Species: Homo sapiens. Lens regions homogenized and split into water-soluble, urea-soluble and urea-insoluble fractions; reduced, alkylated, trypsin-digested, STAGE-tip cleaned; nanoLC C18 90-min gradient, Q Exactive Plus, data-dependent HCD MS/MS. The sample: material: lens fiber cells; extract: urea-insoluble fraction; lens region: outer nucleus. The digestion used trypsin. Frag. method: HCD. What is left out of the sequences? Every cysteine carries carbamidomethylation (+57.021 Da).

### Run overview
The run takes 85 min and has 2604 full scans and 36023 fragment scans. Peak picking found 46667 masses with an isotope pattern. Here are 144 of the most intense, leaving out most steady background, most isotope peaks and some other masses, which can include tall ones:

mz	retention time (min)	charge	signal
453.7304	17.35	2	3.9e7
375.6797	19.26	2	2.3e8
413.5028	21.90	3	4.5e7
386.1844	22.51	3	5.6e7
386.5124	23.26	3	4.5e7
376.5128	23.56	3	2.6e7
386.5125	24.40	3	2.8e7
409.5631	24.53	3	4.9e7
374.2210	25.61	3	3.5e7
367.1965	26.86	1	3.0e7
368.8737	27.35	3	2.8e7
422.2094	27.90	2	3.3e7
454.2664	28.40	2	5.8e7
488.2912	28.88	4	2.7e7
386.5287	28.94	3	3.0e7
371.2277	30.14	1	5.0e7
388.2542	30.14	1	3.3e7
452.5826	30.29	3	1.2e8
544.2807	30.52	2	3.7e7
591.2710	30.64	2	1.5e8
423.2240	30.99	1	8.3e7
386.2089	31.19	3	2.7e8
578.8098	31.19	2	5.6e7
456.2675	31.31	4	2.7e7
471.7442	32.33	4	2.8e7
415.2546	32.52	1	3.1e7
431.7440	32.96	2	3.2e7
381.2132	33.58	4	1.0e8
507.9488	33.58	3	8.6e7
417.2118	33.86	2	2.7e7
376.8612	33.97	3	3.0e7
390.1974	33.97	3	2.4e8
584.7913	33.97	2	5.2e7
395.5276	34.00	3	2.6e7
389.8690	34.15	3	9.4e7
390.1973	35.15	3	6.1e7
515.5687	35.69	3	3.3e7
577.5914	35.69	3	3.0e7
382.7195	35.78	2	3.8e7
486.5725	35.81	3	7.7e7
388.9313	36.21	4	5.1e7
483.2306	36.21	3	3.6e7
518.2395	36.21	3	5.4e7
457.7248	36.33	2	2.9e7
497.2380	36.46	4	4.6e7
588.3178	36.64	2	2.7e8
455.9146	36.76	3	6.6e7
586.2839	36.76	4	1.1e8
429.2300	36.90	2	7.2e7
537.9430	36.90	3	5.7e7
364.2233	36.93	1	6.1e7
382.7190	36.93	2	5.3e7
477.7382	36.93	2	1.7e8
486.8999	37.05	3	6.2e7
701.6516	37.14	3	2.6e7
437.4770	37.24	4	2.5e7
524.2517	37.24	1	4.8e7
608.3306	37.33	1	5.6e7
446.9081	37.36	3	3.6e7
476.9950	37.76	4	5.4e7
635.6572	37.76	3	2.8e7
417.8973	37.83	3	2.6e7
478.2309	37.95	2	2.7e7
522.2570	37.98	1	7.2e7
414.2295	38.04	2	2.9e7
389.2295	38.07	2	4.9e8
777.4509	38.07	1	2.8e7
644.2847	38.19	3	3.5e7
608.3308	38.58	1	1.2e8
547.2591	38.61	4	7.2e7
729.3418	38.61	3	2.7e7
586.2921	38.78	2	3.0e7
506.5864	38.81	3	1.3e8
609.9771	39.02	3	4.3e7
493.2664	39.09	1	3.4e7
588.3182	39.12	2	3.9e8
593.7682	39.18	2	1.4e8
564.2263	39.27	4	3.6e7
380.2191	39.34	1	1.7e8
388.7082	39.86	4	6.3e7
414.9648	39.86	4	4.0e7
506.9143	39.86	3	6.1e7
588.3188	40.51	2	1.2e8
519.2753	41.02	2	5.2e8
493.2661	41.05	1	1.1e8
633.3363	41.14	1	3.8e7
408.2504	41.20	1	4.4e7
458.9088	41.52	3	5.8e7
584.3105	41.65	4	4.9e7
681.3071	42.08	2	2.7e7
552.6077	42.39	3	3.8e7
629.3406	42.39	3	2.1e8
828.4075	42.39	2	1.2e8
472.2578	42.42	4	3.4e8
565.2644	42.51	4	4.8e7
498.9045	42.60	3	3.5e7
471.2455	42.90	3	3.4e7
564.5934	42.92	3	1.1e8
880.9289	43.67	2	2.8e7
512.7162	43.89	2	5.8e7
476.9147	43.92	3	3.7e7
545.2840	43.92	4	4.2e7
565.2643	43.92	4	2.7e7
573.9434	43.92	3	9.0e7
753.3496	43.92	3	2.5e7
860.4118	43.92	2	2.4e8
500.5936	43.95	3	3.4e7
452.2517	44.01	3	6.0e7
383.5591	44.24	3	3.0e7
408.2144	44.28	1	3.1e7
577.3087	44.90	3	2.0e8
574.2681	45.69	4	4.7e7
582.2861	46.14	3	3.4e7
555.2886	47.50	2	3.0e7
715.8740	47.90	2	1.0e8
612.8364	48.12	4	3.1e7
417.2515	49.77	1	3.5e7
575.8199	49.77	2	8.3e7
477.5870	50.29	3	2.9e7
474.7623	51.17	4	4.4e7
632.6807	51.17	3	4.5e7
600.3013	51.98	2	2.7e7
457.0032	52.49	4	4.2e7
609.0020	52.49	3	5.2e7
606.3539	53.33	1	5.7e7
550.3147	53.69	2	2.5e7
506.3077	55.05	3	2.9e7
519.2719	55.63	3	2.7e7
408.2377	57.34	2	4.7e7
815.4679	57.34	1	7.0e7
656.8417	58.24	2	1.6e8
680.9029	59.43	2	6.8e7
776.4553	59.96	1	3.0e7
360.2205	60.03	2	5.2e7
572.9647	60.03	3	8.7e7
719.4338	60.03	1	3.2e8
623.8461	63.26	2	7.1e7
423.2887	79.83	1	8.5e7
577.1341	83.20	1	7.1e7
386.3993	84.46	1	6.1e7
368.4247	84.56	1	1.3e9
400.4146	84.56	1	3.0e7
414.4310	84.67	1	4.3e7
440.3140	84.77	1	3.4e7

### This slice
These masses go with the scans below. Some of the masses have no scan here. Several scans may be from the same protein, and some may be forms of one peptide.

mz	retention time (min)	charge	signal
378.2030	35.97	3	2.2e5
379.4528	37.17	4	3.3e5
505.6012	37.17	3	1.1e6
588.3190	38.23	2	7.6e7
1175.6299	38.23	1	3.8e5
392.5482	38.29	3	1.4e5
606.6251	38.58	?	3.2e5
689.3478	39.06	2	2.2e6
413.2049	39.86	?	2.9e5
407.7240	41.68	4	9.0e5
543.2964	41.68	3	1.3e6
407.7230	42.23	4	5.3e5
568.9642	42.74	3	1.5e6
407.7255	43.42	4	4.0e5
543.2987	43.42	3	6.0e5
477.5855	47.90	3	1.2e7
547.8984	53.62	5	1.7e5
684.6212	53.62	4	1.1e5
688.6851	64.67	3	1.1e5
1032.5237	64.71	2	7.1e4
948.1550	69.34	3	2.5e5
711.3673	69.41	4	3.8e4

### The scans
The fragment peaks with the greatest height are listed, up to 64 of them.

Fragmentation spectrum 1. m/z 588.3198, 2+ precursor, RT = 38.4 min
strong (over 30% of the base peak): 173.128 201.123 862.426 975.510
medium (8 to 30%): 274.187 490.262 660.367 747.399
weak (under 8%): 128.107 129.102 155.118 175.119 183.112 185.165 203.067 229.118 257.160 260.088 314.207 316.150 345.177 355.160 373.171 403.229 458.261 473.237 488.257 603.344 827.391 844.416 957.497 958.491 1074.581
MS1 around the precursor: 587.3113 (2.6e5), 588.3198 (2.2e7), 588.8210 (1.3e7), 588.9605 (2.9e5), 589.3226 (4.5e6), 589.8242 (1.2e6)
Assignments:
  175.119 y1
  274.187 y2
  403.229 y3
  490.262 y4
  603.344 y5
  660.367 y6
  747.399 y7
  862.426 y8
  975.510 y9
  488.257 y9^2+
  1074.581 y10
  201.123 b2
  314.207 b3
  257.160 y2-NH3
  473.237 y4-NH3
  844.416 y8-H2O
  957.497 y9-H2O
  958.491 y9-NH3
  183.112 b2-H2O
  173.128 a2
  203.067 internal DS
  229.118 internal LD
  260.088 internal DSG
  316.150 internal LDS
  345.177 internal SGIS
  373.171 internal LDSG
Top candidate: TVLDSGISEVR - almost certain

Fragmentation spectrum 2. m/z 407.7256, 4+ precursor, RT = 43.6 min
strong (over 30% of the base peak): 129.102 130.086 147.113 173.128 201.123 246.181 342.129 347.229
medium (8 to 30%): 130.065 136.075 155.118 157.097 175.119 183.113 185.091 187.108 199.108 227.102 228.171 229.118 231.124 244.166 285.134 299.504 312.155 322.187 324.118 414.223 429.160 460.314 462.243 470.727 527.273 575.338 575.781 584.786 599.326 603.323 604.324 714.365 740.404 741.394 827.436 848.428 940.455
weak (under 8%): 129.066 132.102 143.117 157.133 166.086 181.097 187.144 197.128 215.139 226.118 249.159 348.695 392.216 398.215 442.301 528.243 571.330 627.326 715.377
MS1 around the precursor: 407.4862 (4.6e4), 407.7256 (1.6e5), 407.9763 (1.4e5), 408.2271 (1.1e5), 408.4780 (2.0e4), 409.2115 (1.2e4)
Assignments:
  147.113 y1
  246.181 y2
  347.229 y3
  460.314 y4
  575.338 y5
  229.118 b2
  740.404 b6
  827.436 b7
  414.223 b7^2+
  527.273 b9^2+
  584.786 b10^2+
  741.394 b13^2+
  129.102 y1-H2O
  130.086 y1-NH3
  228.171 y2-H2O
  442.301 y4-H2O
  392.216 y7-H2O^2+
  575.781 b10-H2O^2+
  201.123 a2
  157.097 internal SP-CO
  185.091 internal SP
  187.144 internal LT-CO
  197.128 internal LT-H2O
  199.108 internal PE-CO
  215.139 internal LT
  227.102 internal PE
  285.134 internal HF
  324.118 internal PED-H2O
  342.129 internal PED
  429.160 internal SPED
Top candidate: LDVKHFSPEDLTVK - almost certain

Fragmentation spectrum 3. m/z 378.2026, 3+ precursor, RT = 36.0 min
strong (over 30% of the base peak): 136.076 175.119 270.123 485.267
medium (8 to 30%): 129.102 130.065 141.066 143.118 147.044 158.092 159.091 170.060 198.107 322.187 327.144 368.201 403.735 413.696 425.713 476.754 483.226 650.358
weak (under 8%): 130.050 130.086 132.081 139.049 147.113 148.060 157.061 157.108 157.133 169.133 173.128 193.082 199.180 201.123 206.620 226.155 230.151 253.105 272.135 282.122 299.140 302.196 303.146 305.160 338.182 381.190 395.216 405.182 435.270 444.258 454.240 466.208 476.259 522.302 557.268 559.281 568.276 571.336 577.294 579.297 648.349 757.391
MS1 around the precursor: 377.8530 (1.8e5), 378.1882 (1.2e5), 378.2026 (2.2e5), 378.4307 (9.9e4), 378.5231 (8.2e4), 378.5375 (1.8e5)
Assignments:
  175.119 y1
  322.187 y2
  435.270 y3
  522.302 y4
  650.358 y5
  403.735 y6^2+
  485.267 y7^2+
  157.108 y1-H2O
  158.092 y1-NH3
  305.160 y2-NH3
  476.259 y7-H2O^2+
  476.754 y7-NH3^2+
  466.208 b3-NH3
  299.140 a2
  173.128 internal SL-CO
  201.123 internal SL
  136.076 imm Y
Top candidate: YYRQSLFR - almost certain

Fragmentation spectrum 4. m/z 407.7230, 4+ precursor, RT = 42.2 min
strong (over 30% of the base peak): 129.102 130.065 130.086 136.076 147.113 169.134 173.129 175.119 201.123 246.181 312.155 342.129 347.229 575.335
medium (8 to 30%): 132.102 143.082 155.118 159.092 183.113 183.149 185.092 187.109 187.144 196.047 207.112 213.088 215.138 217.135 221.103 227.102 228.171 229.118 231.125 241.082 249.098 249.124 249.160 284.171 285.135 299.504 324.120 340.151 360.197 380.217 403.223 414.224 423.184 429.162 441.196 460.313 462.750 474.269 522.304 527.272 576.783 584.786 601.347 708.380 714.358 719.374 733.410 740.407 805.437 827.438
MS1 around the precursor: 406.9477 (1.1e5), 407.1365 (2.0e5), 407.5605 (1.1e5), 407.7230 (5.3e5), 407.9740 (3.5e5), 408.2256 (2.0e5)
Same precursor as scan 2. Shared peaks include that scan's b7^2+, b9^2+, b10^2+, y1, y2, y3, y4 and y5.
Assignments:
  147.113 y1
  246.181 y2
  347.229 y3
  460.313 y4
  575.335 y5
  229.118 b2
  740.407 b6
  827.438 b7
  414.224 b7^2+
  462.750 b8^2+
  527.272 b9^2+
  584.786 b10^2+
  129.102 y1-H2O
  130.086 y1-NH3
  228.171 y2-H2O
  201.123 a2
  403.223 p-H2O^4+
  324.120 internal PED-H2O
  342.129 internal PED
  429.162 internal SPED
Top candidate: LDVKHFSPEDLTVK - almost certain

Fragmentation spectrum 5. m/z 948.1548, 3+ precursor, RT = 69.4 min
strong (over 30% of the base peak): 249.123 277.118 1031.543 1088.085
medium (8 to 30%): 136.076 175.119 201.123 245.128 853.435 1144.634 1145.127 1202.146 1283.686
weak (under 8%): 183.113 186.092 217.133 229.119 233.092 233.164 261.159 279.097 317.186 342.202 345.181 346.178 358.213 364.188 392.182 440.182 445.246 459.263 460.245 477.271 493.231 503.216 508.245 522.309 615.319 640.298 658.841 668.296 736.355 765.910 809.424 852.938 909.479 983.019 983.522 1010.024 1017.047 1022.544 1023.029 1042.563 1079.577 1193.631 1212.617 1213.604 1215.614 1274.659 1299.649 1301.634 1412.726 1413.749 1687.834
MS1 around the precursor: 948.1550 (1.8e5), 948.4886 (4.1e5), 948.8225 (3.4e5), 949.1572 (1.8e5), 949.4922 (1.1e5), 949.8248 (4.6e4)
Assignments:
  175.119 y1
  522.309 y4
  615.319 y9^2+
  658.841 y10^2+
  765.910 y12^2+
  809.424 y13^2+
  852.938 y14^2+
  909.479 y15^2+
  983.019 y16^2+
  1031.543 y17^2+
  1088.085 y18^2+
  1144.634 y19^2+
  1202.146 y20^2+
  1283.686 y21^2+
  277.118 b2
  440.182 b3
  668.296 b5
  1212.617 y9-NH3
  1299.649 y10-NH3
  1412.726 y11-NH3
  1687.834 y14-NH3
  1022.544 y17-H2O^2+
  1023.029 y17-NH3^2+
  1079.577 y18-NH3^2+
  1193.631 y20-NH3^2+
  1274.659 y21-H2O^2+
  249.123 a2
  640.298 a5
  183.113 internal LS-H2O
  201.123 internal LS
  217.133 internal PF-CO
  229.119 internal DL
  233.164 internal FL-CO
  245.128 internal PF
  261.159 internal FL
  279.097 internal YD
  342.202 internal DLL
  358.213 internal LPF
  392.182 internal YDL
  445.246 internal PFLS
  136.076 imm Y
  853.435 y14^2+ 13C
  983.522 y16^2+ 13C
  1145.127 y19^2+ 13C
Top candidate: FEYDLLPFLSSTISPYYRQSLFR - almost certain

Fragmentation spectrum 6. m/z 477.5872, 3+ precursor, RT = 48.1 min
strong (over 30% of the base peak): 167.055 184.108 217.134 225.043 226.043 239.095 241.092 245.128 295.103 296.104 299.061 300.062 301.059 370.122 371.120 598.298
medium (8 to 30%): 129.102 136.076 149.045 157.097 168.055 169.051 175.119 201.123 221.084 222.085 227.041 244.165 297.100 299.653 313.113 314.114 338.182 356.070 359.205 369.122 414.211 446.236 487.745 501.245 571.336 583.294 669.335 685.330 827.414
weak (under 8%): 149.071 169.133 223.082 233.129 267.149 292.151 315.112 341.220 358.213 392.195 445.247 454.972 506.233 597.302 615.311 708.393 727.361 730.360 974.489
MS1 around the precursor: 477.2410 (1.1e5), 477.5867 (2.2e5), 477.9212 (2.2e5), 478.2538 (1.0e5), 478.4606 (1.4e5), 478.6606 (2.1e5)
Assignments:
  175.119 y1
  338.182 y2
  501.245 y3
  598.298 y4
  299.653 y4^2+
  685.330 y5
  245.128 b2
  358.213 b3
  445.247 b4
  615.311 b6-H2O
  217.134 a2
  136.076 imm Y
Top candidate: PFLSSTISPYYR - almost certain

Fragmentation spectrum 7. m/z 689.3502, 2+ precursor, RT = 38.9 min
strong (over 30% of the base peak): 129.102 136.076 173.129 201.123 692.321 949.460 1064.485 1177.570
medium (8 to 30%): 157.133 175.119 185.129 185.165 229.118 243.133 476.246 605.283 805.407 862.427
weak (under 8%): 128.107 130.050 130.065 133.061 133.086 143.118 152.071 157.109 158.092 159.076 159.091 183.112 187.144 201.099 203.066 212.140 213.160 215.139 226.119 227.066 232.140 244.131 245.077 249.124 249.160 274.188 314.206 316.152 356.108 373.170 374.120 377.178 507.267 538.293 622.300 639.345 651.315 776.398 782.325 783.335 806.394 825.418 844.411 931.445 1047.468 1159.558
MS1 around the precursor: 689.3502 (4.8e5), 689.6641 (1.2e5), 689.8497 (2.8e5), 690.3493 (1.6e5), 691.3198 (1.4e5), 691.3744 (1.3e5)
Compared with scan 1, this peptide measures about 202.06 Da heavier. Recurring here: scan 1's b2 and b3. Shifted by that mass: scan 1's y1 to 377.178 (y3 here), y2 to 476.246 (y4 here), y3 to 605.283 (y5 here), y4 to 692.321 (y6 here), y5 to 805.407 (y7 here).
Assignments:
  377.178 y3
  476.246 y4
  605.283 y5
  692.321 y6
  805.407 y7
  862.427 y8
  949.460 y9
  1064.485 y10
  1177.570 y11
  201.123 b2
  314.206 b3
  203.066 y2-H2O
  844.411 y8-H2O
  931.445 y9-H2O
  1047.468 y10-NH3
  1159.558 y11-H2O
  183.112 b2-H2O
  173.129 a2
  185.165 internal VL-CO
  213.160 internal VL
  229.118 internal LD
  316.152 internal LDS
  373.170 internal LDSG
Top candidate: TVLDSGISEVRSD - almost certain

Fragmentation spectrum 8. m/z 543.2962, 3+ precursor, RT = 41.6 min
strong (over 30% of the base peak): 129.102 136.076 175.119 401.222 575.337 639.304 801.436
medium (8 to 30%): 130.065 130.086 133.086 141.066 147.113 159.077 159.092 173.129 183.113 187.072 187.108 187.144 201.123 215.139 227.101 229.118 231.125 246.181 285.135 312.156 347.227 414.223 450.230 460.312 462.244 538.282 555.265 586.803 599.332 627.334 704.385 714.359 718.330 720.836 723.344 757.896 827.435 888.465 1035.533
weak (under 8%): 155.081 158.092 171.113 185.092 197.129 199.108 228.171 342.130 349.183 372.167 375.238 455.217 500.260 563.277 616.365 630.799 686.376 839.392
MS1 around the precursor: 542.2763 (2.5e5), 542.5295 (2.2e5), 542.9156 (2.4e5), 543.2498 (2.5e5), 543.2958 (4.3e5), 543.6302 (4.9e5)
Same neutral mass as scan 4, at another charge. The peaks in common include scan 4's b2, b7, b7^2+, y1, y2, y3, y4 and y5.
Assignments:
  147.113 y1
  246.181 y2
  347.227 y3
  460.312 y4
  575.337 y5
  704.385 y6
  801.436 y7
  401.222 y7^2+
  888.465 y8
  1035.533 y9
  586.803 y10^2+
  757.896 y13^2+
  229.118 b2
  827.435 b7
  414.223 b7^2+
  129.102 y1-H2O
  130.086 y1-NH3
  228.171 y2-H2O
  686.376 y6-H2O
  201.123 a2
  342.130 internal PED
  372.167 internal HFS
  455.217 internal PEDL
  500.260 internal KHFS
Top candidate: LDVKHFSPEDLTVK - almost certain

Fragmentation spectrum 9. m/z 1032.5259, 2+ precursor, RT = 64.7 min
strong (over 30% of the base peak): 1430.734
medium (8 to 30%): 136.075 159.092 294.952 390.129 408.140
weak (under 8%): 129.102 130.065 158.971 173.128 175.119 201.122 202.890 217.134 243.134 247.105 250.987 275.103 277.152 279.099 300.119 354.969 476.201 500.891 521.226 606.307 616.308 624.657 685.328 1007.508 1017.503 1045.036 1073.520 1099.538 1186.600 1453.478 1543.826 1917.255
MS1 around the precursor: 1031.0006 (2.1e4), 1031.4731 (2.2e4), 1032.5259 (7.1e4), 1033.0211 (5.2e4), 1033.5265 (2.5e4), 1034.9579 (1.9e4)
Assignments:
  175.119 y1
  685.328 y5
  1073.520 y9
  1186.600 y10
  1430.734 y12
  1543.826 y13
  408.140 b3
  521.226 b4
  275.103 b2-H2O
  390.129 b3-H2O
  616.308 b5-H2O
  173.128 internal LS-CO
  201.122 internal LS
  279.099 internal YD
  136.075 imm Y
Top candidate: EYDLLPFLSSTISPYYR - highly likely

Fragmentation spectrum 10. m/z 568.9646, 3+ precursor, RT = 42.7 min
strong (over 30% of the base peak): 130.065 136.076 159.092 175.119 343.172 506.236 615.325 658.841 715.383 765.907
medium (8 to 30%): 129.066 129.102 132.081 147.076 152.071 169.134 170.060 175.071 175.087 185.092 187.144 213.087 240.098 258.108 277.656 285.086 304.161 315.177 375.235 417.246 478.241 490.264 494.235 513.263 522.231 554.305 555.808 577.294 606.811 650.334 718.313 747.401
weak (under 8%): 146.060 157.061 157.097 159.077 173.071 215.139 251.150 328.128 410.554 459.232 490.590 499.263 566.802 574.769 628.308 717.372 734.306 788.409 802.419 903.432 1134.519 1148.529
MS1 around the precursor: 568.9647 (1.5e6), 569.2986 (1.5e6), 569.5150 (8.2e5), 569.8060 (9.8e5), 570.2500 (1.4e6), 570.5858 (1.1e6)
Compared with scan 5, the neutral mass is about 1137.57 Da lighter. Recurring here: that scan's y1, y9^2+, y10^2+ and y12^2+.
Assignments:
  175.119 y1
  566.802 y8^2+
  615.325 y9^2+
  658.841 y10^2+
  715.383 y11^2+
  765.907 y12^2+
  175.071 b2
  606.811 y9-NH3^2+
  650.334 y10-NH3^2+
  157.061 b2-H2O
  258.108 b3-H2O
  147.076 a2
  136.076 imm Y
Top candidate: SSTISPYYRQSLFR - highly likely

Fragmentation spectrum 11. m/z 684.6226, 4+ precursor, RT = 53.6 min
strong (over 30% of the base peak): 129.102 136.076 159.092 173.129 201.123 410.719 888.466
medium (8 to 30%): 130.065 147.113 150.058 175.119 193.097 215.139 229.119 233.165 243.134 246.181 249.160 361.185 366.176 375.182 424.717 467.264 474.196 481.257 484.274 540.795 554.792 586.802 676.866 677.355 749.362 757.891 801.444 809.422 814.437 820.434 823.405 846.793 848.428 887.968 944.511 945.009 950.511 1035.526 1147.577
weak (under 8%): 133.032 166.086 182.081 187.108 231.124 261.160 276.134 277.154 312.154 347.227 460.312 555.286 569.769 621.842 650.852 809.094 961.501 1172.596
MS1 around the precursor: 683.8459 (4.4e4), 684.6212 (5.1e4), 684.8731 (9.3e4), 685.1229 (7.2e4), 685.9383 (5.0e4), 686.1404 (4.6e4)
Compared with scan 2, the neutral mass is about 1107.59 Da heavier. Shared peaks include scan 2's y1, y2, y3 and y4.
Assignments:
  147.113 y1
  246.181 y2
  347.227 y3
  460.312 y4
  801.444 y7
  888.466 y8
  1035.526 y9
  1172.596 y10
  586.802 y10^2+
  650.852 y11^2+
  467.264 y12^3+
  757.891 y13^2+
  814.437 y14^2+
  887.968 y15^2+
  944.511 y16^2+
  474.196 b4
  749.362 b6
  375.182 b6^2+
  848.428 b7
  424.717 b7^2+
  961.501 b8
  481.257 b8^2+
  554.792 b9^2+
  129.102 y1-H2O
  366.176 b6-H2O^2+
  820.434 a7
  945.009 y16^2+ 13C
Top candidate: SDRDKFVIFLDVKHFSPEDLTVK - almost certain

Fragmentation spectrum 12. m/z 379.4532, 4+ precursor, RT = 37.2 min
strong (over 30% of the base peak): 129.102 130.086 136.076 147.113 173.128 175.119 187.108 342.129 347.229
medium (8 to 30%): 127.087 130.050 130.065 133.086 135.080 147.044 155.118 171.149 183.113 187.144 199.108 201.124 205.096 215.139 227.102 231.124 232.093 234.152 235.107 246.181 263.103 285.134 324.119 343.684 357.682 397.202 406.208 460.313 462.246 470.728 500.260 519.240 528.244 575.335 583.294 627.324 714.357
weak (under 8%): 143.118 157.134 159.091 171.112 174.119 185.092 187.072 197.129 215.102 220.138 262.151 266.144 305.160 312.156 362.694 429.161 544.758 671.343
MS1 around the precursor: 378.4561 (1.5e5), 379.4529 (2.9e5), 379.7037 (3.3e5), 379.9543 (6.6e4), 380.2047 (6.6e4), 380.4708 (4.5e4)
Against scan 4, the neutral mass is about 113.08 Da lighter. Recurring here: scan 4's y1, y2, y3, y4 and y5. Shifted by that mass, divided by the ion's charge: that scan's b6 to 627.324 (b5 here), b7 to 714.357 (b6 here), b7^2+ to 357.682 (b6^2+ here), b8^2+ to 406.208 (b7^2+ here), b9^2+ to 470.728 (b8^2+ here).
Assignments:
  147.113 y1
  246.181 y2
  347.229 y3
  174.119 y3^2+
  460.313 y4
  575.335 y5
  215.102 b2
  627.324 b5
  714.357 b6
  357.682 b6^2+
  406.208 b7^2+
  470.728 b8^2+
  528.244 b9^2+
  129.102 y1-H2O
  130.086 y1-NH3
  462.246 b4-H2O
  305.160 b5-H2O^2+
  397.202 b7-H2O^2+
  519.240 b9-H2O^2+
  187.108 a2
  173.128 internal TV-CO
  183.113 internal TV-H2O
  185.092 internal SP
  187.144 internal LT-CO
  197.129 internal LT-H2O
  199.108 internal PE-CO
  201.124 internal TV
  215.139 internal LT
  227.102 internal PE
  235.107 internal FS
  285.134 internal HF
  324.119 internal PED-H2O
  342.129 internal PED
  429.161 internal SPED
  500.260 internal KHFS
Top candidate: DVKHFSPEDLTVK - almost certain

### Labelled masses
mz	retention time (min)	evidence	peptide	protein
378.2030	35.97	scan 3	YYRQSLFR	CRYAA
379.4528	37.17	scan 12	DVKHFSPEDLTVK	CRYAA
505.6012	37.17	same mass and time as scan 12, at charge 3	DVKHFSPEDLTVK	CRYAA
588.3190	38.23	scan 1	TVLDSGISEVR	CRYAA
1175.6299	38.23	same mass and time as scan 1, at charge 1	TVLDSGISEVR	CRYAA
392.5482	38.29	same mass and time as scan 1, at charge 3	TVLDSGISEVR	CRYAA
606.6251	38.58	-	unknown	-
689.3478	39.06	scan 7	TVLDSGISEVRSD	CRYAA
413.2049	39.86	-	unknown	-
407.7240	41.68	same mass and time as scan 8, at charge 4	LDVKHFSPEDLTVK	CRYAA
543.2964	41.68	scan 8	LDVKHFSPEDLTVK	CRYAA
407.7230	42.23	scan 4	LDVKHFSPEDLTVK	CRYAA
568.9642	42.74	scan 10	SSTISPYYRQSLFR	CRYAA
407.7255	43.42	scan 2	LDVKHFSPEDLTVK	CRYAA
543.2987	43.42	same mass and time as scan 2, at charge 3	LDVKHFSPEDLTVK	CRYAA
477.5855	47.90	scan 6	PFLSSTISPYYR	CRYAA
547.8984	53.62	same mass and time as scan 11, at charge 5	SDRDKFVIFLDVKHFSPEDLTVK	CRYAA
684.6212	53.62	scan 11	SDRDKFVIFLDVKHFSPEDLTVK	CRYAA
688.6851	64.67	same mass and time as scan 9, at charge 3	EYDLLPFLSSTISPYYR	CRYAA
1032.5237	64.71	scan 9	EYDLLPFLSSTISPYYR	CRYAA
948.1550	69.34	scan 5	FEYDLLPFLSSTISPYYRQSLFR	CRYAA
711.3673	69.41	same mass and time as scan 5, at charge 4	FEYDLLPFLSSTISPYYRQSLFR	CRYAA

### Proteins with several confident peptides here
- Scans 1, 2, 3, 4, 5, 6, 7, 8, 9, 10, 11 and 12: 10 peptides of Alpha-crystallin A chain (CRYAA, P02489). These scans cover residues 32-88 of its 173 residues.